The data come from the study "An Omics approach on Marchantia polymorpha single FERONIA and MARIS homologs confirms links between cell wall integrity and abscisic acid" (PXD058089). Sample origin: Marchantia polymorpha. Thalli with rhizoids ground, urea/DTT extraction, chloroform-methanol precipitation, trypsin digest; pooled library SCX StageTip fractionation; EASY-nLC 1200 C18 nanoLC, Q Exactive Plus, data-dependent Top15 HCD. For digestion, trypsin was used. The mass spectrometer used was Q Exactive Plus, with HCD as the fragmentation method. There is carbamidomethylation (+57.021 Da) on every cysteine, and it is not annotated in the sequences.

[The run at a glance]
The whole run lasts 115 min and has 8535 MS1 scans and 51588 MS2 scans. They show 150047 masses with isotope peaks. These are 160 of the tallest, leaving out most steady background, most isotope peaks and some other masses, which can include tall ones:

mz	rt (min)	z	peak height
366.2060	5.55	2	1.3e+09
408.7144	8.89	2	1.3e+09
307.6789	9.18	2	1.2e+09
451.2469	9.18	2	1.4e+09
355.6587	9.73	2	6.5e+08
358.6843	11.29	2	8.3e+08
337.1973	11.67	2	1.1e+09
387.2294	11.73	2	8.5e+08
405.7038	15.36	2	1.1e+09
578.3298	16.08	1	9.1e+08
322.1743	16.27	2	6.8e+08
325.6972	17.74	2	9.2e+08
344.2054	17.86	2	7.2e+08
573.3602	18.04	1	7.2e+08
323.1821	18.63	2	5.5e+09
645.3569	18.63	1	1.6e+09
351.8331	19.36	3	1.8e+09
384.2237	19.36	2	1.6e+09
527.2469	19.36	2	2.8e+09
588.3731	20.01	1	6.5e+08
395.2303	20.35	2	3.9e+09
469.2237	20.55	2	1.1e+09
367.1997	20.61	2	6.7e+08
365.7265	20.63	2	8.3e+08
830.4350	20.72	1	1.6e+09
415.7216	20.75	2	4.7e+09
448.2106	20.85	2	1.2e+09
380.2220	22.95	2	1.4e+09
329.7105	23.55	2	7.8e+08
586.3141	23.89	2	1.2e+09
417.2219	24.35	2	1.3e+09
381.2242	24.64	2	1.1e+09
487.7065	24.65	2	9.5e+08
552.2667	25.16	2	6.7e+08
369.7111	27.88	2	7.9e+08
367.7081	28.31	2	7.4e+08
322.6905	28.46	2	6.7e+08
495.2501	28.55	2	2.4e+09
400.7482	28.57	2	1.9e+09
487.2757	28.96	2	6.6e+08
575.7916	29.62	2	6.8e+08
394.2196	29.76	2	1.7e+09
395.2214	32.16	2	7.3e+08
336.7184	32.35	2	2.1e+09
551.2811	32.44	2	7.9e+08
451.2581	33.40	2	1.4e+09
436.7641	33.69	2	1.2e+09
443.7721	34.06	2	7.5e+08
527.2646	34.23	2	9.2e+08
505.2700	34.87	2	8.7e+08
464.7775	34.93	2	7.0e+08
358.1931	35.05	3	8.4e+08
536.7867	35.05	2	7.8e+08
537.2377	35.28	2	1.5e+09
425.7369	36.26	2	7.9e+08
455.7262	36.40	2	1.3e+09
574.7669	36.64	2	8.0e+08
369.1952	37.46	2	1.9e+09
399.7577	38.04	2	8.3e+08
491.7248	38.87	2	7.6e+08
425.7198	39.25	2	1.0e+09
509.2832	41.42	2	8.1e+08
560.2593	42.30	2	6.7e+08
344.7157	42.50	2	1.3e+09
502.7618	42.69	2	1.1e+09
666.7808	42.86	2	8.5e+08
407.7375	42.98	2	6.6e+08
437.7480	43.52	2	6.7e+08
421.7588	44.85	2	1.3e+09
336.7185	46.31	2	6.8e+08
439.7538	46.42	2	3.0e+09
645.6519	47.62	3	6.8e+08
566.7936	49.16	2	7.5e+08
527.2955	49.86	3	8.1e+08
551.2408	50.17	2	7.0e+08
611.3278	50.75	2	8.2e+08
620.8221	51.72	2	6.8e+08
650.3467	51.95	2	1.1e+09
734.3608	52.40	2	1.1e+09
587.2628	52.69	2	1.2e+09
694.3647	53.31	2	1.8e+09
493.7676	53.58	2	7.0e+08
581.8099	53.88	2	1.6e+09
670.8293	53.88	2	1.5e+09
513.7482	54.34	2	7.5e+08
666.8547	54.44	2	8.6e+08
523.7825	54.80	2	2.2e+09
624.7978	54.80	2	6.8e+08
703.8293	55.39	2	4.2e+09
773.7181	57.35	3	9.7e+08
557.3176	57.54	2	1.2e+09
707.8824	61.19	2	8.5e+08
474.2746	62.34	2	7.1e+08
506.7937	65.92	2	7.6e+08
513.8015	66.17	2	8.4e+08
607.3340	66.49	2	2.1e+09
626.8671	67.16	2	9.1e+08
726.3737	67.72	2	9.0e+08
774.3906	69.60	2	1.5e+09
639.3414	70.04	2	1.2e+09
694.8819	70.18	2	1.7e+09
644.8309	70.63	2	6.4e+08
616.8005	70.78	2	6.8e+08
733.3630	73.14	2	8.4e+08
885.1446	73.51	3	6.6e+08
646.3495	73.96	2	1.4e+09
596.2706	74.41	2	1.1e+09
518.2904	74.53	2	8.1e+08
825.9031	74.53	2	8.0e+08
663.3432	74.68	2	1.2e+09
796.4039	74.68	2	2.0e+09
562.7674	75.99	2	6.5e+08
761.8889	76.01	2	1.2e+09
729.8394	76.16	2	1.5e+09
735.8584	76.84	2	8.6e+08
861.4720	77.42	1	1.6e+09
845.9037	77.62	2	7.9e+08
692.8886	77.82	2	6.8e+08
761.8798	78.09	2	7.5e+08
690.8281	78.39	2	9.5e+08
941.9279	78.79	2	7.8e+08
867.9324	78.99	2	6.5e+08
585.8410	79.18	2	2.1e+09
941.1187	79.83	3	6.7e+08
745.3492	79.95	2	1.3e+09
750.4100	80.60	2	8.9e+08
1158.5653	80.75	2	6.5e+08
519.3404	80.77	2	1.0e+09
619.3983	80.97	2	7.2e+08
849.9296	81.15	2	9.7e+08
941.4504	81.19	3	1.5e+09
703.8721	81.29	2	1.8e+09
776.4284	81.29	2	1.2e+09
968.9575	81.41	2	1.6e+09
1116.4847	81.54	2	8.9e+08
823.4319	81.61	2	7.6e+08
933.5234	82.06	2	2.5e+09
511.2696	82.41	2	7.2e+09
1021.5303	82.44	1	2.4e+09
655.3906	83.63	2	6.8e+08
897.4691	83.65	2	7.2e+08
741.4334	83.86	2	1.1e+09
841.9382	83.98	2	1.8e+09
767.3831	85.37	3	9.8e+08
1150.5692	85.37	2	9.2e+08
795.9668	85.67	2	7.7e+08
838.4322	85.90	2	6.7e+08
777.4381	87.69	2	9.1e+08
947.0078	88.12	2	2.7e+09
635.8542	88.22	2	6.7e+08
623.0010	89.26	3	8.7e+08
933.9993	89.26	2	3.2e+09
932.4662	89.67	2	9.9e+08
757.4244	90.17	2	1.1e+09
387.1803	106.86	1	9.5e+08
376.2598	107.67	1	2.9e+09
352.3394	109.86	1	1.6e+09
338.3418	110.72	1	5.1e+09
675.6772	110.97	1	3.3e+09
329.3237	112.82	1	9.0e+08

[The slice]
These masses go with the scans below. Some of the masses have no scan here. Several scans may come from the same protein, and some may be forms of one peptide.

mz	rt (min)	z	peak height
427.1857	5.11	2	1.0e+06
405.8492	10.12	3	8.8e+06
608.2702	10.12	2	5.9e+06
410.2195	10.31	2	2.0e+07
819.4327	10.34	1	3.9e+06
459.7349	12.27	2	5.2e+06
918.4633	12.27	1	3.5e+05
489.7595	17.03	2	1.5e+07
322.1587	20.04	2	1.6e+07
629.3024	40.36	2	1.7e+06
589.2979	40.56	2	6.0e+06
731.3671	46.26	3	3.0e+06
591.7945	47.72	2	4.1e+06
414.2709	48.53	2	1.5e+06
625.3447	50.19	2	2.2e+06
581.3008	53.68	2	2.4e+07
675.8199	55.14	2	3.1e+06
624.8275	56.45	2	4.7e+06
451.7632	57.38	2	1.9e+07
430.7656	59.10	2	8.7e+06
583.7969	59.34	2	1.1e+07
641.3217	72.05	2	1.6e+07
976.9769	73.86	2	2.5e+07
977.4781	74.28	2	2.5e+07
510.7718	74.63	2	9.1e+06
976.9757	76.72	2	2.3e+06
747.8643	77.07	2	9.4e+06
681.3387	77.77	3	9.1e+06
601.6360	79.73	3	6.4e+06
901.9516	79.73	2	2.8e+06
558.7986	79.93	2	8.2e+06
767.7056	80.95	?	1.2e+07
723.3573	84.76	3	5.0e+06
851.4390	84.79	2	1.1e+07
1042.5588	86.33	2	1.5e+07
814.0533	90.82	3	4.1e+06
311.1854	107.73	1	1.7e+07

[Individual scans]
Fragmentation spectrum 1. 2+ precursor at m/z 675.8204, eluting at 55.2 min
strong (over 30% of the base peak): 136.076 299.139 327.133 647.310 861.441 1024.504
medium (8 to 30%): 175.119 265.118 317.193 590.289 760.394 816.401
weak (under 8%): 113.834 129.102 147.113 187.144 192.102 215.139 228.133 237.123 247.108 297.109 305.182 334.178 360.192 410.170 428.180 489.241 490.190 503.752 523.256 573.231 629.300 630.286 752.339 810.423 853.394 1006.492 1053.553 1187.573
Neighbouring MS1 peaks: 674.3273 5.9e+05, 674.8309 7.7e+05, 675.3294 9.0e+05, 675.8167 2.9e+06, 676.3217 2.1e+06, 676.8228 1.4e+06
Call: YYYTLGTGDAAR
Chance of being right: 0.99
From: Purple acid phosphatase (AXG93_1658s1080, A0A176WL59)
Peaks accounted for:
136.076: immonium Y
175.119: y1
187.144: int(TL-CO)
215.139: int(TL)
237.123: int(YT-CO)
247.108: int(YT-H2O)
265.118: int(YT)
299.139: a2
317.193: y3
327.133: b2
410.170: int(YYT-H2O)
428.180: int(YYT)
489.241: y5
503.752: y10-H2O^2
573.231: b4-H2O
590.289: y6
629.300: y7-H2O
630.286: y7-NH3
647.310: y7
760.394: y8
861.441: y9
1006.492: y10-H2O
1024.504: y10
1187.573: y11

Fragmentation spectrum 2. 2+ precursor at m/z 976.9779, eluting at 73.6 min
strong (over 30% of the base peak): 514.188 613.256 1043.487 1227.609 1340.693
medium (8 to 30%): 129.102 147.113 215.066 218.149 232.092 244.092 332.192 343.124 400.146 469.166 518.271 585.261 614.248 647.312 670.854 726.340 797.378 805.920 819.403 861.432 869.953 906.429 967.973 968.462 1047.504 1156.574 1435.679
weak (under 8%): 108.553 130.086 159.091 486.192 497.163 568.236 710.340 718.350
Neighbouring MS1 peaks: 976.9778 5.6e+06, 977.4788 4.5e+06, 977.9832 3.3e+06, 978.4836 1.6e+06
Call: (+42.01)-GDQGNVIAIHSTAEWNAK
Chance of being right: 0.99
From: Thioredoxin domain-containing protein (Mp_3g04870, A0AAF6AXI0)
Peaks accounted for:
129.102: y1-H2O
130.086: y1-NH3
147.113: y1
159.091: immonium W
215.066: b2
218.149: y2
244.092: int(DQ)
332.192: y3
343.124: b3
400.146: b4
486.192: a5
497.163: b5-NH3
514.188: b5
518.271: y4
585.261: a6
613.256: b6
647.312: y5
670.854: y12^2
718.350: y6
726.340: b7
797.378: b8
805.920: y15^2
819.403: y7
861.432: y16-NH3^2
869.953: y16^2
906.429: y8
967.973: prec-H2O^2
968.462: prec-NH3^2
1043.487: y9
1156.574: y10
1227.609: y11
1340.693: y12
1435.679: b14

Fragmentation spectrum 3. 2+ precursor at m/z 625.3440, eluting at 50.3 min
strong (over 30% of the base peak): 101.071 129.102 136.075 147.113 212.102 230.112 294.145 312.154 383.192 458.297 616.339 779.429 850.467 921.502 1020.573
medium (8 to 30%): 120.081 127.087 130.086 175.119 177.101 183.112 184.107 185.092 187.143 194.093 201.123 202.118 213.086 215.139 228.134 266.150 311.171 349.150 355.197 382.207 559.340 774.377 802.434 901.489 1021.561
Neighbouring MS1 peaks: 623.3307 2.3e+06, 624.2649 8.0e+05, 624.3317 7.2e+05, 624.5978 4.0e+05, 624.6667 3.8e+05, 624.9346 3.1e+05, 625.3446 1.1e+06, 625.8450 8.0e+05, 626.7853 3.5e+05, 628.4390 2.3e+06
Call: QTVAAGYTPTIK
Chance of being right: 0.65
Other possibilities: QTVAAGYTPTLK (prob. 0.35)
Mass alone cannot separate the I and L versions.
From: PROP1-like PPR domain-containing protein (AXG93_1615s1390, A0A176VWG0)
Fragments explained for the first candidate:
101.071: a1
129.102: y1-H2O
130.086: y1-NH3
136.075: immonium Y
147.113: y1
183.112: int(TV-H2O)
187.143: int(TI-CO)
201.123: int(TV)
202.118: a2
212.102: b2-H2O
213.086: b2-NH3
215.139: int(TI)
230.112: b2
311.171: b3-H2O
312.154: b3-NH3
382.207: b4-H2O
383.192: b4-NH3
458.297: y4
559.340: y5
616.339: prec-H2O^2
774.377: b8-H2O
779.429: y7
850.467: y8
921.502: y9
1020.573: y10

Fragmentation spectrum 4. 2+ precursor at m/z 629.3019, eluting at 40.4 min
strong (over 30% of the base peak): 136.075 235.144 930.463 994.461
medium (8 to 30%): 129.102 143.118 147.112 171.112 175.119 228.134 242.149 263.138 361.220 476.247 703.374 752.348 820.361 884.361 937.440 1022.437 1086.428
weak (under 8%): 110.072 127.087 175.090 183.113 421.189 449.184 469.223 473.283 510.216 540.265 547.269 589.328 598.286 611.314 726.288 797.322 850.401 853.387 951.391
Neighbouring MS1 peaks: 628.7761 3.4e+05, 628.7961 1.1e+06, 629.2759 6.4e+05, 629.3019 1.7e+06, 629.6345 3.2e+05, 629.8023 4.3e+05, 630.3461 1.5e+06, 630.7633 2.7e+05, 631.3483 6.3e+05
Call: unassigned
Some peaks fit a peptide that may have been co-isolated: AVAMSATDGM(+15.99)MR, charge 2, m/z 628.77; its peaks: b2 171.112, y1 175.119, b3 242.149, y4 510.216, y6 726.288, y8 884.361, b10 951.391

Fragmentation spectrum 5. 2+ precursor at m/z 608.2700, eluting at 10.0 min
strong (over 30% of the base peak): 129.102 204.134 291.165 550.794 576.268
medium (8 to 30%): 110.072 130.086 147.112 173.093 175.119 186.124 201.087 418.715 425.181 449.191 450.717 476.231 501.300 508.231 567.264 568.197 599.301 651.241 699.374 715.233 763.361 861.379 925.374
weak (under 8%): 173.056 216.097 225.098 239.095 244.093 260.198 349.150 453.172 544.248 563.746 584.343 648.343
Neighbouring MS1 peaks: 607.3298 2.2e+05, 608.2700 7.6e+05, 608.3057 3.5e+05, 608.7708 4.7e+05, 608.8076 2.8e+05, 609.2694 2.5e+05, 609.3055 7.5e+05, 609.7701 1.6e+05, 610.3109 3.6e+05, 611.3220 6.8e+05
Call: AEDHDM(+15.99)PISGK
Chance of being right: 0.99
From: Phosphoribosylaminoimidazole-succinocarboxamide synthase, chloroplastic (Mp_4g04390, A0AAF6B6A5)
Peaks accounted for:
110.072: immonium H
129.102: y1-H2O
130.086: y1-NH3
147.112: y1
173.093: a2
186.124: y2-H2O
201.087: b2
204.134: y2
291.165: y3
418.715: y8-CH4SO^2
450.717: y8^2
453.172: b4
476.231: y9-CH4SO^2
501.300: y5
508.231: y9^2
563.746: y10-H2O^2
568.197: b5
576.268: prec-CH4SO^2
584.343: y6-CH4SO
648.343: y6
715.233: b6
763.361: y7
925.374: b8

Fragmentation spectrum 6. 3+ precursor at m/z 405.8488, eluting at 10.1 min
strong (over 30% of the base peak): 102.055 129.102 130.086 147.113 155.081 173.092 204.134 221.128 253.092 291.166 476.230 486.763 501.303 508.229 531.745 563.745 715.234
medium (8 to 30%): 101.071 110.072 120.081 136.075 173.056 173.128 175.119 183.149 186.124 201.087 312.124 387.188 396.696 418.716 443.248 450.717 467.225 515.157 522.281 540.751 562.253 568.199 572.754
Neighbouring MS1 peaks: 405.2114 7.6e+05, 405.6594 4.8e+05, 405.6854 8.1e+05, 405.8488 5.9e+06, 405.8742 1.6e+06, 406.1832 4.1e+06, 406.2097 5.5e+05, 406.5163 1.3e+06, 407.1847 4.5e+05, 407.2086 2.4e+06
The same neutral mass as scan 5, in a different charge state and at about the same time. Shared peaks include scan 5's b5, b6, y1, y2, y3, y5, y8^2 and y9^2.
Call: AEDHDM(+15.99)PISGK
Chance of being right: 0.99
From: Phosphoribosylaminoimidazole-succinocarboxamide synthase, chloroplastic (Mp_4g04390, A0AAF6B6A5)
Peaks accounted for:
102.055: immonium E
110.072: immonium H
129.102: y1-H2O
130.086: y1-NH3
147.113: y1
173.092: a2
186.124: y2-H2O
201.087: b2
204.134: y2
253.092: int(DH)
291.166: y3
418.716: y8-CH4SO^2
450.717: y8^2
476.230: y9-CH4SO^2
501.303: y5
508.229: y9^2
515.157: int(DHDM(+15.99))
540.751: y10-CH4SO^2
563.745: y10-H2O^2
568.199: b5
572.754: y10^2
715.234: b6

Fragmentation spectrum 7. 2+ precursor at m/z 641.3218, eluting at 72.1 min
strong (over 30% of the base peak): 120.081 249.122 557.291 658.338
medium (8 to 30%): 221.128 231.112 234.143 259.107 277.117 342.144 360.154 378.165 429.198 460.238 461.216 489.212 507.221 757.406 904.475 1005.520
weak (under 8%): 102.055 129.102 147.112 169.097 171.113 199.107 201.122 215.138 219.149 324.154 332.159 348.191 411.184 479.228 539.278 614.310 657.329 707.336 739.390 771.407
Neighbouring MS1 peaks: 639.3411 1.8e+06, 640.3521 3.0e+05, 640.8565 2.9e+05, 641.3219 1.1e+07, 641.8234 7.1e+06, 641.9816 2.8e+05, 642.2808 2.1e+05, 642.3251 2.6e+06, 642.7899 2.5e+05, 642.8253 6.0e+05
Call: EFTFVTPPESK
Chance of being right: 0.99
From: Purple acid phosphatase (AXG93_1658s1080, A0A176WL59)
Peaks accounted for:
102.055: a1
120.081: immonium F
129.102: y1-H2O
147.112: y1
171.113: int(TP-CO)
199.107: int(TP)
201.122: int(VT)
234.143: y2
249.122: a2
259.107: b2-H2O
277.117: b2
324.154: int(PPE)
348.191: int(TFV)
360.154: b3-H2O
378.165: b3
411.184: int(PPES)
460.238: y4
507.221: b4-H2O
539.278: y5-H2O
557.291: y5
658.338: y6
707.336: b6-H2O
739.390: y7-H2O
757.406: y7
904.475: y8
1005.520: y9

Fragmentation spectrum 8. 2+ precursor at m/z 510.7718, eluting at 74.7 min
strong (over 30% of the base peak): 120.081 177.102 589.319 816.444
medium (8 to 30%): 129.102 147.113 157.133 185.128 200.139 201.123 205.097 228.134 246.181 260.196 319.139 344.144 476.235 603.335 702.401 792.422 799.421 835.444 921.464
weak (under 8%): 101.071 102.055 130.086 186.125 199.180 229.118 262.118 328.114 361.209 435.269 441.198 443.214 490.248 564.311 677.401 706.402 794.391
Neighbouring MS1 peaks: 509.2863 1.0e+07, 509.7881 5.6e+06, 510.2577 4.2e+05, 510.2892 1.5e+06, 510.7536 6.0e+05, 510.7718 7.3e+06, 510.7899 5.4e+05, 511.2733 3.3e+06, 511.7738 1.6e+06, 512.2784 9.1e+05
Call: GFNIIDDVK
Chance of being right: 0.98
From: Peroxidase (AXG93_3542s1010, A0A176VDV9)
Peaks accounted for:
120.081: immonium F
129.102: y1-H2O
130.086: y1-NH3
147.113: y1
177.102: a2
200.139: int(NI-CO)
201.123: int(ID-CO)
205.097: b2
228.134: int(NI)
229.118: int(ID)
246.181: y2
262.118: int(FN)
319.139: b3
344.144: int(IDD)
361.209: y3
443.214: int(IDDV)
476.235: y4
589.319: y5
702.401: y6
799.421: y7-NH3
816.444: y7

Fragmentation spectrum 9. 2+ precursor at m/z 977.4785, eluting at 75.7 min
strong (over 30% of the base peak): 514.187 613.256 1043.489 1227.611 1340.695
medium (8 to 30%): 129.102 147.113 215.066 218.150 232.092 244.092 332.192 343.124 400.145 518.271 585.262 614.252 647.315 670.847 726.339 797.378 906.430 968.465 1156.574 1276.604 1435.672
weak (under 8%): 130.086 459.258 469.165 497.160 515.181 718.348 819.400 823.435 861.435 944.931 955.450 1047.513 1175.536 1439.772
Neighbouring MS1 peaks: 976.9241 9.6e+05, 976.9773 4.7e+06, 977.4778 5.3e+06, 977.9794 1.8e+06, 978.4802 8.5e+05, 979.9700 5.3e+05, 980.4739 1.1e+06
Relative to scan 2, this peptide measures about 1.00 Da heavier. The peaks in common include scan 2's y6, y7, y8, y9, y10, y11, y12 and y12^2. Moved by the same mass: scan 2's b5 to 515.181, b6 to 614.252.
Call: (+43.01)-GDQGNVIAIHSTAEWNAK
Chance of being right: 0.75
From: Thioredoxin domain-containing protein (Mp_3g04870, A0AAF6AXI0), if the peptide is right
Peaks accounted for:
129.102: y1-H2O
130.086: y1-NH3
147.113: y1
218.150: y2
244.092: int(DQ)
332.192: y3
515.181: b5
518.271: y4
614.252: b6
647.315: y5
670.847: y12^2
718.348: y6
819.400: y7
861.435: y16-NH3^2
906.430: y8
968.465: prec-H2O^2
1043.489: y9
1156.574: y10
1227.611: y11
1340.695: y12
1439.772: y13

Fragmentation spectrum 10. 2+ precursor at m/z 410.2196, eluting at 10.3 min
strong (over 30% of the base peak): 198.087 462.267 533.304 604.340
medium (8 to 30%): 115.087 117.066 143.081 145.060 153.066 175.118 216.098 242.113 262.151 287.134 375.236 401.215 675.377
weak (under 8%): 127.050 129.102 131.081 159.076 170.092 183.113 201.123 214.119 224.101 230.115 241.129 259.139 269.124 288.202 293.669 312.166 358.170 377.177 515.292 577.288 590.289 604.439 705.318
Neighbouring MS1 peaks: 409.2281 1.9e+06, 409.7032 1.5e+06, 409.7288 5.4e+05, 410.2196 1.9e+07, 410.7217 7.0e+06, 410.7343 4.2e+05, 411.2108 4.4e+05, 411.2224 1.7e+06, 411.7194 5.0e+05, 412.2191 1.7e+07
Call: GSAAASSLR
Chance of being right: 0.99
From: Protein transport protein Sec61 subunit beta (AXG93_3786s1140, A0A176W182)
Peaks accounted for:
115.087: int(AA-CO)
117.066: a2
127.050: b2-H2O
131.081: int(SA-CO)
143.081: int(AA)
145.060: b2
159.076: int(SA)
175.118: y1
183.113: int(SL-H2O)
198.087: b3-H2O
201.123: int(SL)
214.119: int(AAA)
216.098: b3
230.115: int(SAA)
259.139: a4
269.124: b4-H2O
287.134: b4
288.202: y2
293.669: y6-H2O^2
358.170: b5
375.236: y3
401.215: prec-H2O^2
462.267: y4
515.292: y5-H2O
533.304: y5
604.340: y6
675.377: y7

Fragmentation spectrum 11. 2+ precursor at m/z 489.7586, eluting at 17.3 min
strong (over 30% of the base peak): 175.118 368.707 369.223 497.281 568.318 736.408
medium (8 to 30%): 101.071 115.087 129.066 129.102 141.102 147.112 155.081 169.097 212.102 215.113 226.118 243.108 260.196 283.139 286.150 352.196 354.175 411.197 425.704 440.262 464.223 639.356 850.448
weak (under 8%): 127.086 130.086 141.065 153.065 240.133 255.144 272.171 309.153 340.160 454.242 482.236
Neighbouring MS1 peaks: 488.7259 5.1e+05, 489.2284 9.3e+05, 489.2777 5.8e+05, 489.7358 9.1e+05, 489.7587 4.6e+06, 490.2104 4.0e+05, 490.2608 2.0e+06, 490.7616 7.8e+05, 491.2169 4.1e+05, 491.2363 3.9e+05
Call: GAGGPAAGAPPR
Chance of being right: 0.99
From: Protein transport protein Sec61 subunit beta (AXG93_3786s1140, A0A176W182)
Peaks accounted for:
101.071: a2
127.086: int(GP-CO)
129.066: b2
141.102: int(PA-CO)
155.081: int(GP)
169.097: int(PA)
175.118: y1
212.102: int(GGP)
215.113: a4
226.118: int(GPA)
240.133: int(PAA)
243.108: b4
255.144: y2-NH3
272.171: y2
283.139: int(AGGP)
340.160: b5
352.196: y3-NH3
368.707: y8^2
369.223: y3
411.197: b6
440.262: y4
454.242: a7
464.223: b7-H2O
482.236: b7
497.281: y5
568.318: y6
639.356: y7
736.408: y8
850.448: y10

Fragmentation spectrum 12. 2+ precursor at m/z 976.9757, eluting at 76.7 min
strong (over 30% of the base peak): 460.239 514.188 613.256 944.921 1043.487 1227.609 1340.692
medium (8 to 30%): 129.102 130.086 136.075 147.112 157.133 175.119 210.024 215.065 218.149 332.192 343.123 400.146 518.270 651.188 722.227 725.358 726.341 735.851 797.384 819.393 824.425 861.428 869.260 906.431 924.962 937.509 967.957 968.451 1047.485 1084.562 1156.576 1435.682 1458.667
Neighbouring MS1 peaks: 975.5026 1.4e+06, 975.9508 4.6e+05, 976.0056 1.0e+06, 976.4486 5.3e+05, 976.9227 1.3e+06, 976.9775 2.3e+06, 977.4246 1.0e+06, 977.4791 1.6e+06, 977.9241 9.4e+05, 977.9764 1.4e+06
Same precursor as scan 2, but 3 min later. Recurring here: that scan's y3, y4, y7, y8, y9, y10, y11 and y12.
Call: (+42.01)-GDQGNVIAIHSTAEWNAK
Chance of being right: 0.99
From: Thioredoxin domain-containing protein (Mp_3g04870, A0AAF6AXI0)
Peaks accounted for:
129.102: y1-H2O
130.086: y1-NH3
147.112: y1
215.065: b2
218.149: y2
332.192: y3
343.123: b3
400.146: b4
514.188: b5
518.270: y4
613.256: b6
726.341: b7
797.384: b8
819.393: y7
861.428: y16-NH3^2
906.431: y8
1043.487: y9
1156.576: y10
1227.609: y11
1340.692: y12
1435.682: b14

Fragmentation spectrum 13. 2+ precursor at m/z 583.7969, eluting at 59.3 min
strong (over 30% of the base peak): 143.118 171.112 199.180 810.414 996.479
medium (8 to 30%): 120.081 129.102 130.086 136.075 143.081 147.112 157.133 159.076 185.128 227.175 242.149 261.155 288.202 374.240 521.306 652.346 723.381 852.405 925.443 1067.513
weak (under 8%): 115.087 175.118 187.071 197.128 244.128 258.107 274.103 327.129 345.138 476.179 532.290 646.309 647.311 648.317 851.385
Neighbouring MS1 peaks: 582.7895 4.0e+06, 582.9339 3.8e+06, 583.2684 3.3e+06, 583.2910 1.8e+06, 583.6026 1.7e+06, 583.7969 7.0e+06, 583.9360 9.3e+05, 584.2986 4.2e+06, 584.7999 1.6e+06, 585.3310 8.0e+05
Call: VAADSAMFLNK
Chance of being right: 0.99
From: Purple acid phosphatase (AXG93_1658s1080, A0A176WL59)
Peaks accounted for:
115.087: int(AA-CO)
120.081: immonium F
129.102: y1-H2O
130.086: y1-NH3
143.081: int(AA)
143.118: a2
147.112: y1
159.076: int(SA)
171.112: b2
187.071: int(AD)
242.149: b3
244.128: y2-NH3
258.107: int(AAD)
261.155: y2
274.103: int(ADS)
345.138: int(AADS)
374.240: y3
521.306: y4
652.346: y5
723.381: y6
810.414: y7
925.443: y8
996.479: y9
1067.513: y10

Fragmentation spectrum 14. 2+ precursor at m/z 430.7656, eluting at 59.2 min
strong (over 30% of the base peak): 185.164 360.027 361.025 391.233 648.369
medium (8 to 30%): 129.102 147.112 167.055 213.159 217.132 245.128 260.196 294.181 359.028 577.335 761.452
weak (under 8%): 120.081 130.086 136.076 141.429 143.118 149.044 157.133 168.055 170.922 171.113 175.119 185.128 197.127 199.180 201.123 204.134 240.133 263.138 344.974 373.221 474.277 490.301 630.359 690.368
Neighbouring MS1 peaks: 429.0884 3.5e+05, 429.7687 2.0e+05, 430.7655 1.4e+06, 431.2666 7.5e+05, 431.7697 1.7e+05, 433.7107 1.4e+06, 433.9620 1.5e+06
Call: VLASVPFK
Chance of being right: 0.99
From: Phosphoribosylaminoimidazole-succinocarboxamide synthase, chloroplastic (Mp_4g04390, A0AAF6B6A5)
Peaks accounted for:
120.081: immonium F
129.102: y1-H2O
130.086: y1-NH3
147.112: y1
157.133: int(LA-CO)
185.128: int(LA)
185.164: a2
197.127: int(VP)
213.159: b2
217.132: int(PF-CO)
245.128: int(PF)
294.181: y2
373.221: y3-H2O
391.233: y3
490.301: y4
577.335: y5
630.359: y6-H2O
648.369: y6
761.452: y7

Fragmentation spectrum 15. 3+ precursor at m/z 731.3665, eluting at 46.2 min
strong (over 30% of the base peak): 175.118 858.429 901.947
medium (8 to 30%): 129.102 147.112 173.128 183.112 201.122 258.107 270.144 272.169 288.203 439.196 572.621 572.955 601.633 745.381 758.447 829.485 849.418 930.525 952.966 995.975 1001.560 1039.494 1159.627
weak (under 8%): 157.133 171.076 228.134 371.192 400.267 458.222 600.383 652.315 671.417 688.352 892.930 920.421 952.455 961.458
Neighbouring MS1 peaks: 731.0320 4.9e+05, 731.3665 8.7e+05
Call: LSSTSPENSESAATASASLKPR at M+1
Chance of being right: 0.99
From: PROP1-like PPR domain-containing protein (AXG93_1615s1390, A0A176VWG0)
Peaks accounted for:
173.128: a2
175.118: y1
183.112: b2-H2O
201.122: b2
270.144: b3-H2O
272.169: y2
371.192: b4-H2O
400.267: y3
458.222: b5-H2O
600.383: y5
671.417: y6
688.352: y14^2
745.381: y15^2
758.447: y7
829.485: y8
849.418: y17-H2O^2
858.429: y17^2
892.930: y18-H2O^2
901.947: y18^2
930.525: y9
952.455: y19^2
995.975: y20^2
1001.560: y10
1039.494: y21^2
1159.627: y12

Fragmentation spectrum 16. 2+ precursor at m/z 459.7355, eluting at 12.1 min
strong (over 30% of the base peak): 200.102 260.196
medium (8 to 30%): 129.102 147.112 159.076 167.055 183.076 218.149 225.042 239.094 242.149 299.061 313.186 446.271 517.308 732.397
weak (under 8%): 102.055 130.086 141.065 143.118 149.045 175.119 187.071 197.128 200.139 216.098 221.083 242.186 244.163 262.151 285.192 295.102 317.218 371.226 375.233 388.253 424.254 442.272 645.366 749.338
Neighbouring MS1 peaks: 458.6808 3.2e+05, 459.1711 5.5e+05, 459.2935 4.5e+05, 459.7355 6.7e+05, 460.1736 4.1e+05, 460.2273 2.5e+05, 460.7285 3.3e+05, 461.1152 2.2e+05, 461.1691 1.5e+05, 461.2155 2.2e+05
Call: GESQAAISR
Chance of being right: 0.90
From: 2-carboxy-D-arabinitol-1-phosphatase (Mp_1g10660, A0AAF6ANQ9)
Peaks accounted for:
102.055: immonium E
159.076: a2
175.119: y1
187.071: b2
262.151: y2
375.233: y3
446.271: y4
517.308: y5
645.366: y6
732.397: y7

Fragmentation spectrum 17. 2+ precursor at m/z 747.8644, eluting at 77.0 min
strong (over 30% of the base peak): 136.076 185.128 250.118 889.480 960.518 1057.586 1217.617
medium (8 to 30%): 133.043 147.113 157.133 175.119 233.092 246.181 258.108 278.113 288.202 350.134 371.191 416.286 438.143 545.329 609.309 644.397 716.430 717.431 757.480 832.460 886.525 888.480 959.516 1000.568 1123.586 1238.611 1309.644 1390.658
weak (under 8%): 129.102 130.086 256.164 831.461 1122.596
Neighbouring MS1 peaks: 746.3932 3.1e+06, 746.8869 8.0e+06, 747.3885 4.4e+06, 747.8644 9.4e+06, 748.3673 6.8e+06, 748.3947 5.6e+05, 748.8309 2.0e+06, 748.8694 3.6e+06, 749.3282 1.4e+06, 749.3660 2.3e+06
Call: NYCGNELVEGLVK
Chance of being right: 0.99
From: Phosphoribosylaminoimidazole-succinocarboxamide synthase, chloroplastic (Mp_4g04390, A0AAF6B6A5)
Peaks accounted for:
129.102: y1-H2O
130.086: y1-NH3
133.043: immonium C(cam)
136.076: immonium Y
147.113: y1
246.181: y2
250.118: a2
278.113: b2
416.286: y4
438.143: b3
545.329: y5
609.309: y11^2
644.397: y6
757.480: y7
886.525: y8
1000.568: y9
1057.586: y10
1217.617: y11

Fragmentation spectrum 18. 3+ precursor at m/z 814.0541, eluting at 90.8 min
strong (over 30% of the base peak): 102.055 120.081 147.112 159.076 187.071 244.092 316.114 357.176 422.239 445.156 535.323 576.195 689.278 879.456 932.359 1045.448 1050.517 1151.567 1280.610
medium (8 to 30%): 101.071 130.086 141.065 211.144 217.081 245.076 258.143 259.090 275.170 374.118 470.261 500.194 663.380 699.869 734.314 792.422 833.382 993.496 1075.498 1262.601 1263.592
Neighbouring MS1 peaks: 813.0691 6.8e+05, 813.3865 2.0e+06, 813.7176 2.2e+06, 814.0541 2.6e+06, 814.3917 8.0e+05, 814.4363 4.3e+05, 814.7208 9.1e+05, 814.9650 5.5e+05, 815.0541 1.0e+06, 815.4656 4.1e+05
Call: not identified

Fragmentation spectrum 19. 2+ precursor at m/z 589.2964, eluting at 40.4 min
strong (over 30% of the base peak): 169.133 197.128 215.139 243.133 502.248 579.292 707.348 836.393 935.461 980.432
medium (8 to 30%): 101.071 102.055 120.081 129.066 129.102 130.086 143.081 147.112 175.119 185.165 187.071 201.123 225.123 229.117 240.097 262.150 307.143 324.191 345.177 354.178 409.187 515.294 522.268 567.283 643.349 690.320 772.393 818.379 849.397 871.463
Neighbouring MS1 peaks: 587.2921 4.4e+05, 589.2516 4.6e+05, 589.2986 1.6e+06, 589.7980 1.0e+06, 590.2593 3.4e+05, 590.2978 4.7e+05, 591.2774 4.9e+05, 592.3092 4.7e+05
Call: EIVEQGLM(+15.99)SR
Chance of being right: 0.99
From: Phosphoribosylaminoimidazole-succinocarboxamide synthase, chloroplastic (Mp_4g04390, A0AAF6B6A5)
Peaks accounted for:
101.071: immonium Q
102.055: a1
175.119: y1
201.123: int(VE-CO)
215.139: a2
225.123: b2-H2O
229.117: int(VE)
243.133: b2
262.150: y2
324.191: b3-H2O
345.177: y6-H2O^2
354.178: y6^2
409.187: y3
515.294: y5-CH4SO
522.268: y4
579.292: y5
643.349: y6-CH4SO
690.320: y6-NH3
707.348: y6
772.393: y7-CH4SO
818.379: y7-H2O
836.393: y7
871.463: y8-CH4SO
935.461: y8

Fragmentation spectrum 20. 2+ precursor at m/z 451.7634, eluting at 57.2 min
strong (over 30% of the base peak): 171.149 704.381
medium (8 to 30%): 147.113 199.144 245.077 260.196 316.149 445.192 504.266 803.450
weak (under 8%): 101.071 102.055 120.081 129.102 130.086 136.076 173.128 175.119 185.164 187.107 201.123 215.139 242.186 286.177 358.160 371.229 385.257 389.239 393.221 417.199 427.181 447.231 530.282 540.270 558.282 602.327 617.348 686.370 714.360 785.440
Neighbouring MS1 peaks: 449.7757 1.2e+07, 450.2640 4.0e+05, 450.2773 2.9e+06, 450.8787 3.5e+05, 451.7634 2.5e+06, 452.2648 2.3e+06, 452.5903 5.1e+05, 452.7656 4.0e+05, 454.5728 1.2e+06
Call: VVSLDELK
Chance of being right: 0.99
From: 2-carboxy-D-arabinitol-1-phosphatase (Mp_1g10660, A0AAF6ANQ9)
Peaks accounted for:
102.055: immonium E
129.102: y1-H2O
130.086: y1-NH3
147.113: y1
171.149: a2
173.128: int(SL-CO)
187.107: int(VS)
199.144: b2
201.123: int(SL)
242.186: y2-H2O
245.077: int(DE)
260.196: y2
286.177: b3
316.149: int(SLD)
358.160: int(LDE)
371.229: y3-H2O
389.239: y3
393.221: y7-H2O^2
445.192: int(SLDE)
504.266: y4
617.348: y5
686.370: y6-H2O
704.381: y6
785.440: y7-H2O
803.450: y7

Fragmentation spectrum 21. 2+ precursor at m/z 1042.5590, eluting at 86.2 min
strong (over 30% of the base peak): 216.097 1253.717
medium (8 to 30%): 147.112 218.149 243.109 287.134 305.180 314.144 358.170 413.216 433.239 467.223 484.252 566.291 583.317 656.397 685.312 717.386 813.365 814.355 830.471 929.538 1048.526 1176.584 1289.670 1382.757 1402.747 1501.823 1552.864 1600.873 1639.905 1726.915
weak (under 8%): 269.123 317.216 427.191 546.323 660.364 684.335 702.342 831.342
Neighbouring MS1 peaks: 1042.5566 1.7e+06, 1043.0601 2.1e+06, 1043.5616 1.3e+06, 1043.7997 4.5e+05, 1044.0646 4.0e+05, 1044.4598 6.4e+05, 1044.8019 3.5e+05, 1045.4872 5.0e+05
Call: NTAASSGLEPLNVLGNIQSAK
Chance of being right: 0.90
From: 2-carboxy-D-arabinitol-1-phosphatase (Mp_1g10660, A0AAF6ANQ9)
Peaks accounted for:
147.112: y1
216.097: b2
218.149: y2
269.123: b3-H2O
287.134: b3
305.180: y3
358.170: b4
413.216: int(GNIQ)
427.191: b5-H2O
433.239: y4
546.323: y5
660.364: y6
684.335: b8-H2O
685.312: b8-NH3
702.342: b8
717.386: y7
813.365: b9-H2O
814.355: b9-NH3
830.471: y8
929.538: y9
1253.717: y12
1382.757: y13
1552.864: y15
1639.905: y16
1726.915: y17

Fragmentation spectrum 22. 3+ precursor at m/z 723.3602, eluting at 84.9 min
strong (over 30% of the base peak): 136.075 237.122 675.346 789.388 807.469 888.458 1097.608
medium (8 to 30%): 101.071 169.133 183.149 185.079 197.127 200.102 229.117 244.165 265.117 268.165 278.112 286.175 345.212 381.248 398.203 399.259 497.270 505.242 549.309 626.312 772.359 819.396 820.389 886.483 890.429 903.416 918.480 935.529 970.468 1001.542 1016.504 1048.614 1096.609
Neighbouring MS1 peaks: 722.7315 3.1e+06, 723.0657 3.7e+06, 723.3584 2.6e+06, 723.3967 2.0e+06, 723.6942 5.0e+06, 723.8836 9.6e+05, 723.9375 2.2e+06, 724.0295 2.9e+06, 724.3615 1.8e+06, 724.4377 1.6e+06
Call: TYPVSNVEYNIVNGLCTPK
Chance of being right: 0.99
From: Purple acid phosphatase (AXG93_1658s1080, A0A176WL59)
Peaks accounted for:
136.075: immonium Y
169.133: int(PV-CO)
197.127: int(PV)
229.117: int(VE)
237.122: a2
244.165: y2
265.117: b2
278.112: int(YN)
345.212: y3
398.203: int(PVSN)
497.270: int(PVSNV)
505.242: y4
626.312: int(PVSNVE)
675.346: y6
772.359: y7-NH3
789.388: y7
888.458: y8
890.429: b8
1001.542: y9
Probably co-isolated: ALTLIQPPLPVER, charge 2, m/z 723.94; its peaks: b3 286.175, b4 399.259, y7 807.469, y8 935.529, y9 1048.614

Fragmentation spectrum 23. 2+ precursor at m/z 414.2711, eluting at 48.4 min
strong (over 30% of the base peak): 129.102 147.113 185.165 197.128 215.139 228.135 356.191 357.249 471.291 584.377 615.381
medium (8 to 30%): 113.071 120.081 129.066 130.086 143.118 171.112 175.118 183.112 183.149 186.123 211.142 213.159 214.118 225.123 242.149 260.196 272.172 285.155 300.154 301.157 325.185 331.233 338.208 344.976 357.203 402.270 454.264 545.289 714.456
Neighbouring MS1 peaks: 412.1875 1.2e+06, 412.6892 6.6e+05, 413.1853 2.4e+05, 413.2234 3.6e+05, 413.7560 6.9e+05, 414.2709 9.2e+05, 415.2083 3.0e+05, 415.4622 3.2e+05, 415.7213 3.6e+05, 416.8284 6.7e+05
Call: LVNVAAIK
Chance of being right: 0.99
From: Armadillo-like helical domain-containing protein (Mp_7g11460, A0AAF6BYF2)
Peaks accounted for:
129.102: y1-H2O
130.086: y1-NH3
147.113: y1
185.165: a2
213.159: b2
242.149: int(VAA)
260.196: y2
285.155: int(NVA)
331.233: y3
356.191: int(NVAA)
402.270: y4
615.381: y6
714.456: y7

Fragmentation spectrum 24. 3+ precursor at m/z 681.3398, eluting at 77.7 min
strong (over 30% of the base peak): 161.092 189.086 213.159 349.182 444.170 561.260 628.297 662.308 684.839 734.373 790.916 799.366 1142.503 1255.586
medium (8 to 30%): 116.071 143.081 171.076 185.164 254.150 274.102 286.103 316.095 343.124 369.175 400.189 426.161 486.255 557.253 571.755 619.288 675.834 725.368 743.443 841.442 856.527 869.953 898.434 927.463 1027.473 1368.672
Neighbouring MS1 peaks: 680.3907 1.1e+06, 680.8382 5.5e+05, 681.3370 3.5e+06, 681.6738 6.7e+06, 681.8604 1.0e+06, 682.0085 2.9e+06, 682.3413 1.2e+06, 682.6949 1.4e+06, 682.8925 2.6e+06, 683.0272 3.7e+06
Call: TSDGTIVLLDEVHTPDSSR
Chance of being right: 0.99
From: Phosphoribosylaminoimidazole-succinocarboxamide synthase, chloroplastic (Mp_4g04390, A0AAF6B6A5)
Peaks accounted for:
161.092: a2
171.076: b2-H2O
185.164: int(IV-CO)
189.086: b2
213.159: int(IV)
274.102: int(DGT)
286.103: b3-H2O
343.124: b4-H2O
349.182: y3
400.189: y7^2
444.170: b5-H2O
557.253: b6-H2O
561.260: y5
571.755: y10^2
619.288: y11-H2O^2
628.297: y11^2
662.308: y6
675.834: y12-H2O^2
684.839: y12^2
725.368: y13-H2O^2
734.373: y13^2
790.916: y14^2
799.366: y7
841.442: y15^2
869.953: y16^2
898.434: y8
927.463: y17^2
1027.473: y9
1142.503: y10
1255.586: y11
1368.672: y12

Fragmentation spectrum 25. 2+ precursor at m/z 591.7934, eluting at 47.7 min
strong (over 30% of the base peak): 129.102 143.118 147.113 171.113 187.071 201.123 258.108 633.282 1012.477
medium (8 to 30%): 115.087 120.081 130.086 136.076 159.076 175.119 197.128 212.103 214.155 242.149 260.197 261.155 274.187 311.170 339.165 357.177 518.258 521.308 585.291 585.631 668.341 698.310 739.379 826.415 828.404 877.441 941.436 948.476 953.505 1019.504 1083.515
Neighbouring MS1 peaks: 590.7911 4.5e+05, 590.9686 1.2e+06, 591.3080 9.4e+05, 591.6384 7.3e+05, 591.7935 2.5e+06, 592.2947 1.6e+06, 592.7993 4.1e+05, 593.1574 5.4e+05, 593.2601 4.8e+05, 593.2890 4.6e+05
Relative to scan 13, this peptide measures about 15.99 Da heavier. Recurring here: scan 13's b2, b3, y1, y2 and y4. Shifted by that mass: that scan's y5 to 668.341, y6 to 739.379, y7 to 826.415, y8 to 941.436, y9 to 1012.477.
Call: VAADSAM(+15.99)FLNK
Chance of being right: 0.99
From: Purple acid phosphatase (AXG93_1658s1080, A0A176WL59)
Peaks accounted for:
120.081: immonium F
129.102: y1-H2O
130.086: y1-NH3
143.118: a2
147.113: y1
159.076: int(SA)
171.113: b2
187.071: int(AD)
214.155: a3
242.149: b3
258.108: int(AAD)
261.155: y2
339.165: b4-H2O
357.177: b4
521.308: y4
668.341: y5
739.379: y6
826.415: y7
877.441: y8-CH4SO
941.436: y8
948.476: y9-CH4SO
1012.477: y9
1083.515: y10

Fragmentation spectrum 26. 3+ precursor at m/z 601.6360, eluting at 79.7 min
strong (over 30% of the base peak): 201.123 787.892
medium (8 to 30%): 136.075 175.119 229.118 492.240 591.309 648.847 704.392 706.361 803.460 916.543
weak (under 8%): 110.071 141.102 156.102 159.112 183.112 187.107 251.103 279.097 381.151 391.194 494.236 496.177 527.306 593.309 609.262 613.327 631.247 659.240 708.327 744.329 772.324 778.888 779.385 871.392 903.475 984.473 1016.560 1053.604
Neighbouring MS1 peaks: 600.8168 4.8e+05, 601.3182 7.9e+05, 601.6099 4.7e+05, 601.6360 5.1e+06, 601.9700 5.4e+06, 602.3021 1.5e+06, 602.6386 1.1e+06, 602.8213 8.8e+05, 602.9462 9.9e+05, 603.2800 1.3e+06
Call: DIYDAGDHLVLVTTDR
Chance of being right: 0.99
From: Phosphoribosylaminoimidazole-succinocarboxamide synthase, chloroplastic (Mp_4g04390, A0AAF6B6A5)
Peaks accounted for:
110.071: immonium H
136.075: immonium Y
175.119: y1
201.123: a2
229.118: b2
251.103: int(YD-CO)
279.097: int(YD)
381.151: int(AGDH)
391.194: y3
492.240: y4
527.306: y9^2
591.309: y5
613.327: y11^2
648.847: y12^2
704.392: y6
706.361: y13^2
778.888: y14-H2O^2
779.385: y14-NH3^2
787.892: y14^2
803.460: y7
916.543: y8
1053.604: y9

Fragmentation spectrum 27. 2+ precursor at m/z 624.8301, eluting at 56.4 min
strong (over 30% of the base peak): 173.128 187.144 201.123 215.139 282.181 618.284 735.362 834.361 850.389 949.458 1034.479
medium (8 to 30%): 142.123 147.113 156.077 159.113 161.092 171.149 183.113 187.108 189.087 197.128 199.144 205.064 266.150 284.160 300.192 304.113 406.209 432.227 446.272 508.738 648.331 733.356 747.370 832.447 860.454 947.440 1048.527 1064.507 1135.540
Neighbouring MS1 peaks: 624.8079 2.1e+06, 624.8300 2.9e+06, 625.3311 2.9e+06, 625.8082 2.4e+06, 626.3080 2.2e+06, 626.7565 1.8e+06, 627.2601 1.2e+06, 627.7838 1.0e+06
Call: LSVVDSSDLASR
Chance of being right: 0.90
From: PROP1-like PPR domain-containing protein (AXG93_1615s1390, A0A176VWG0)
Peaks accounted for:
171.149: int(VV-CO)
173.128: a2
183.113: b2-H2O
199.144: int(VV)
201.123: b2
282.181: b3-H2O
300.192: b3
446.272: y4
648.331: y6
735.362: y7
850.389: y8
949.458: y9
1048.527: y10
Probably co-isolated: SVGM(+15.99)IESVPGMK, charge 2, m/z 625.81; its peaks: y1 147.113, b2 187.108, y4 432.227, y7 747.370, y8 860.454, y10 1064.507

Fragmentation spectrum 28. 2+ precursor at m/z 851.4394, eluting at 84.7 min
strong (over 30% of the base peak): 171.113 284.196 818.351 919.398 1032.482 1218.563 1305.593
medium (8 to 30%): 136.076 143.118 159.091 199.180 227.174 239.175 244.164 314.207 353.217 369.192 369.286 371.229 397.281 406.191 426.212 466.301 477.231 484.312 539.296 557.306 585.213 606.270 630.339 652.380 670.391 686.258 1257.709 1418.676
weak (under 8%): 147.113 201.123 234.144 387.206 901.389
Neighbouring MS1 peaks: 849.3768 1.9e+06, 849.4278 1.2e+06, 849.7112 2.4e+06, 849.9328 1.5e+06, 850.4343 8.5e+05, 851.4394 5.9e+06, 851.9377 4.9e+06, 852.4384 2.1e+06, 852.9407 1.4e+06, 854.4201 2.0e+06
Call: AVIISWITPDEAGDSK
Chance of being right: 0.99
From: Purple acid phosphatase (AXG93_1658s1080, A0A176WL59)
Peaks accounted for:
143.118: a2
147.113: y1
159.091: immonium W
171.113: b2
199.180: int(II-CO)
201.123: int(IS)
227.174: int(II)
234.144: y2
284.196: b3
314.207: int(IIS)
369.286: a4
397.281: b4
406.191: y4
466.301: b5-H2O
477.231: y5
484.312: b5
585.213: int(PDEAGD)
606.270: y6
652.380: b6-H2O
670.391: b6
818.351: y8
901.389: y9-H2O
919.398: y9
1032.482: y10
1218.563: y11
1305.593: y12
1418.676: y13

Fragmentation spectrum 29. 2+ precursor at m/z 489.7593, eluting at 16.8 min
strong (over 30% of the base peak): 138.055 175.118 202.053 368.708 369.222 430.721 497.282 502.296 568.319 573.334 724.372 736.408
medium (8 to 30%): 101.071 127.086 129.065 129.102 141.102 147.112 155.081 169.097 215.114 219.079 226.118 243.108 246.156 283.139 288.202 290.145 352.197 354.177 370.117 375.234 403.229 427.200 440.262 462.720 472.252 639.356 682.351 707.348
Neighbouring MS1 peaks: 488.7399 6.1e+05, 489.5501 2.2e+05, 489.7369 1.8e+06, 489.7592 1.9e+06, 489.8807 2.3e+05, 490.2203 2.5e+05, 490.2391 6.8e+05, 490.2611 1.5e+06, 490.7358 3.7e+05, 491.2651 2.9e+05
Same precursor as scan 11. Recurring here: that scan's y1, y3, y4, y5, y6, y7, y8 and y8^2.
Call: GAGGPAAGAPPR
Chance of being right: 0.99
From: Protein transport protein Sec61 subunit beta (AXG93_3786s1140, A0A176W182)
Peaks accounted for:
101.071: a2
127.086: int(GP-CO)
129.065: b2
141.102: int(PA-CO)
155.081: int(GP)
169.097: int(PA)
175.118: y1
215.114: a4
226.118: int(GPA)
243.108: b4
283.139: int(AGGP)
352.197: y3-NH3
368.708: y8^2
369.222: y3
440.262: y4
497.282: y5
568.319: y6
639.356: y7
707.348: b10
736.408: y8

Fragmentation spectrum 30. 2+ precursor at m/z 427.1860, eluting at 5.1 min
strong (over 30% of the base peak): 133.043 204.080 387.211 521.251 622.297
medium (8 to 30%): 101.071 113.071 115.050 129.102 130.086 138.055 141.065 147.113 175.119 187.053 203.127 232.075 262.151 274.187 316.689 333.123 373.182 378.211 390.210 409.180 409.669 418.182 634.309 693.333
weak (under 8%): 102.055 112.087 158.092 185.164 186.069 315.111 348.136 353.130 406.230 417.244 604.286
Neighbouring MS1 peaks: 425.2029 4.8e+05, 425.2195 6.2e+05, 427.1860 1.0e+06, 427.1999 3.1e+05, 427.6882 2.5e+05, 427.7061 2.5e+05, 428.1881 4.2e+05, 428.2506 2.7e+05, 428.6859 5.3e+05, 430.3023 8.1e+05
Call: CATMQSR
Chance of being right: 0.99
From: Peroxidase (AXG93_3542s1010, A0A176VDV9)
Peaks accounted for:
101.071: immonium Q
112.087: immonium R-NH3
133.043: a1
158.092: y1-NH3
175.119: y1
204.080: a2
232.075: b2
262.151: y2
315.111: b3-H2O
333.123: b3
373.182: y3-NH3
390.210: y3
418.182: prec-H2O^2
521.251: y4
604.286: y5-H2O
622.297: y5
693.333: y6

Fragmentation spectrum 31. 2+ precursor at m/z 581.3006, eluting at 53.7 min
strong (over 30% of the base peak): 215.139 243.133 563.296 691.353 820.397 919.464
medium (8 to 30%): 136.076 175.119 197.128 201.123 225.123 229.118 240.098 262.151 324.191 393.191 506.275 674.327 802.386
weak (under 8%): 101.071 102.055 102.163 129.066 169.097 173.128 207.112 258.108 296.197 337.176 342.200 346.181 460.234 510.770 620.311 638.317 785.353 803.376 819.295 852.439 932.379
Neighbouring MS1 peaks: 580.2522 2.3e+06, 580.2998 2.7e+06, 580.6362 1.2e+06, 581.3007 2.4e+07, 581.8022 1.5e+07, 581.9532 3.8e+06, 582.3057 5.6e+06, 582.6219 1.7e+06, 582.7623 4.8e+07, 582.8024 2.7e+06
Compared with scan 19, the neutral mass is about 15.99 Da lighter. The peaks in common include that scan's b2, y1 and y2. Shifted by that mass, divided by the ion's charge: that scan's y3 to 393.191, y4 to 506.275, y5 to 563.296, y6 to 691.353, y6^2 to 346.181.
Call: EIVEQGLMSR
Chance of being right: 0.99
From: Phosphoribosylaminoimidazole-succinocarboxamide synthase, chloroplastic (Mp_4g04390, A0AAF6B6A5)
Peaks accounted for:
101.071: immonium Q
102.055: a1
175.119: y1
201.123: int(VE-CO)
215.139: a2
225.123: b2-H2O
229.118: int(VE)
240.098: int(EQ-H2O)
243.133: b2
258.108: int(EQ)
262.151: y2
324.191: b3-H2O
337.176: y6-H2O^2
342.200: b3
346.181: y6^2
393.191: y3
460.234: y8^2
506.275: y4
563.296: y5
638.317: b6-H2O
674.327: y6-NH3
691.353: y6
802.386: y7-H2O
803.376: y7-NH3
820.397: y7
919.464: y8

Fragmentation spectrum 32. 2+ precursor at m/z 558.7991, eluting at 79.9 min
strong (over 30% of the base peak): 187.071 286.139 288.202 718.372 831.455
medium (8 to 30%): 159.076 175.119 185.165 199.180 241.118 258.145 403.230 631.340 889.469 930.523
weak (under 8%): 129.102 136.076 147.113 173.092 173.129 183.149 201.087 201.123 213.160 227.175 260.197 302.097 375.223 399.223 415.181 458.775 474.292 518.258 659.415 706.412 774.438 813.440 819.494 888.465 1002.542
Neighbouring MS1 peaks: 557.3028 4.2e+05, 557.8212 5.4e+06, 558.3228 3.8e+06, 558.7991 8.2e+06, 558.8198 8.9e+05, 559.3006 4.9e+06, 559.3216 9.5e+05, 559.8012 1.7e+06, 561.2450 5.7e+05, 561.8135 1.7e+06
Call: DAVISLDDLR
Chance of being right: 0.99
From: 2-carboxy-D-arabinitol-1-phosphatase (Mp_1g10660, A0AAF6ANQ9)
Peaks accounted for:
159.076: a2
173.129: int(IS-CO)
175.119: y1
185.165: int(VI-CO)
187.071: b2
201.123: int(IS)
213.160: int(VI)
258.145: a3
286.139: b3
288.202: y2
399.223: b4
403.230: y3
518.258: y4
631.340: y5
718.372: y6
813.440: y7-H2O
831.455: y7
930.523: y8

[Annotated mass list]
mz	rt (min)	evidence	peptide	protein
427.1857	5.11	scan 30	CATMQSR	Peroxidase (A0A176VDV9)
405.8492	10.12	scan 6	AEDHDM(+15.99)PISGK	Phosphoribosylaminoimidazole-succinocarboxamide synthase, chloroplastic (A0AAF6B6A5)
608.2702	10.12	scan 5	AEDHDM(+15.99)PISGK	Phosphoribosylaminoimidazole-succinocarboxamide synthase, chloroplastic (A0AAF6B6A5)
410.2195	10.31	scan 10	GSAAASSLR	Protein transport protein Sec61 subunit beta (A0A176W182)
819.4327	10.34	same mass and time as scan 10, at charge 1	GSAAASSLR	Protein transport protein Sec61 subunit beta (A0A176W182)
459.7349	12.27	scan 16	GESQAAISR	2-carboxy-D-arabinitol-1-phosphatase (A0AAF6ANQ9)
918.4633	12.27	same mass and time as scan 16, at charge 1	GESQAAISR	2-carboxy-D-arabinitol-1-phosphatase (A0AAF6ANQ9)
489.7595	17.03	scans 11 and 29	GAGGPAAGAPPR	Protein transport protein Sec61 subunit beta (A0A176W182)
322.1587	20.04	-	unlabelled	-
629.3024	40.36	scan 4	unlabelled	-
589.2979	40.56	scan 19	EIVEQGLM(+15.99)SR	Phosphoribosylaminoimidazole-succinocarboxamide synthase, chloroplastic (A0AAF6B6A5)
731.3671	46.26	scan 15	LSSTSPENSESAATASASLKPR at M+1	PROP1-like PPR domain-containing protein (A0A176VWG0)
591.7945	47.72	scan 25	VAADSAM(+15.99)FLNK	Purple acid phosphatase (A0A176WL59)
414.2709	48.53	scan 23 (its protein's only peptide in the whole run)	LVNVAAIK	Armadillo-like helical domain-containing protein (A0AAF6BYF2) (rests on one peptide)
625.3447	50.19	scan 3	QTVAAGYTPTIK (I or L uncertain)	PROP1-like PPR domain-containing protein (A0A176VWG0)
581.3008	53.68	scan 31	EIVEQGLMSR	Phosphoribosylaminoimidazole-succinocarboxamide synthase, chloroplastic (A0AAF6B6A5)
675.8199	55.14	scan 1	YYYTLGTGDAAR	Purple acid phosphatase (A0A176WL59)
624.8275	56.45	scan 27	LSVVDSSDLASR	PROP1-like PPR domain-containing protein (A0A176VWG0)
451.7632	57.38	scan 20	VVSLDELK	2-carboxy-D-arabinitol-1-phosphatase (A0AAF6ANQ9)
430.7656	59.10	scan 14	VLASVPFK	Phosphoribosylaminoimidazole-succinocarboxamide synthase, chloroplastic (A0AAF6B6A5)
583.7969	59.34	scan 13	VAADSAMFLNK	Purple acid phosphatase (A0A176WL59)
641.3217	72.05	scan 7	EFTFVTPPESK	Purple acid phosphatase (A0A176WL59)
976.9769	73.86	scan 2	(+42.01)-GDQGNVIAIHSTAEWNAK	Thioredoxin domain-containing protein (A0AAF6AXI0)
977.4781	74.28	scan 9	(+43.01)-GDQGNVIAIHSTAEWNAK (uncertain)	Thioredoxin domain-containing protein (A0AAF6AXI0), if the peptide is right
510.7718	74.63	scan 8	GFNIIDDVK	Peroxidase (A0A176VDV9)
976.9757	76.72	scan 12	(+42.01)-GDQGNVIAIHSTAEWNAK	Thioredoxin domain-containing protein (A0AAF6AXI0)
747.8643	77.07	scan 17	NYCGNELVEGLVK	Phosphoribosylaminoimidazole-succinocarboxamide synthase, chloroplastic (A0AAF6B6A5)
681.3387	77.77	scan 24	TSDGTIVLLDEVHTPDSSR	Phosphoribosylaminoimidazole-succinocarboxamide synthase, chloroplastic (A0AAF6B6A5)
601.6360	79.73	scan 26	DIYDAGDHLVLVTTDR	Phosphoribosylaminoimidazole-succinocarboxamide synthase, chloroplastic (A0AAF6B6A5)
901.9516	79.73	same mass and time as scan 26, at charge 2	DIYDAGDHLVLVTTDR	Phosphoribosylaminoimidazole-succinocarboxamide synthase, chloroplastic (A0AAF6B6A5)
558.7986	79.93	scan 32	DAVISLDDLR	2-carboxy-D-arabinitol-1-phosphatase (A0AAF6ANQ9)
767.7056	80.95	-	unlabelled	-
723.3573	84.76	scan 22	TYPVSNVEYNIVNGLCTPK	Purple acid phosphatase (A0A176WL59)
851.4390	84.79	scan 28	AVIISWITPDEAGDSK	Purple acid phosphatase (A0A176WL59)
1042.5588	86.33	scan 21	NTAASSGLEPLNVLGNIQSAK	2-carboxy-D-arabinitol-1-phosphatase (A0AAF6ANQ9)
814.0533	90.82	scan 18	unlabelled	-
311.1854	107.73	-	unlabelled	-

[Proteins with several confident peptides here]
- Scans 1, 7, 13, 22, 25 and 28: 5 peptides of Purple acid phosphatase (AXG93_1658s1080, A0A176WL59). These scans cover residues 70-85, 131-153, 358-376 and 441-451 of its 454 residues.
- Scans 3, 15 and 27: 3 peptides of PROP1-like PPR domain-containing protein (AXG93_1615s1390, A0A176VWG0). These scans cover residues 99-120, 262-273 and 874-885 of its 1175 residues.
- Scans 5, 6, 14, 17, 19, 24, 26 and 31: 6 peptides of Phosphoribosylaminoimidazole-succinocarboxamide synthase, chloroplastic (Mp_4g04390, A0AAF6B6A5). These scans cover residues 131-146, 153-160, 228-240, 255-275 and 313-331 of its 425 residues.
- Scans 8 and 30: 2 peptides of Peroxidase (AXG93_3542s1010, A0A176VDV9). These scans cover residues 99-107 and 199-205 of its 324 residues.
- Scans 10, 11 and 29: 2 peptides of Protein transport protein Sec61 subunit beta (AXG93_3786s1140, A0A176W182). These scans cover residues 17-37 of its 149 residues.
- Scans 16, 20, 21 and 32: 4 peptides of 2-carboxy-D-arabinitol-1-phosphatase (Mp_1g10660, A0AAF6ANQ9). These scans cover residues 103-111, 144-153, 310-330 and 369-376 of its 501 residues.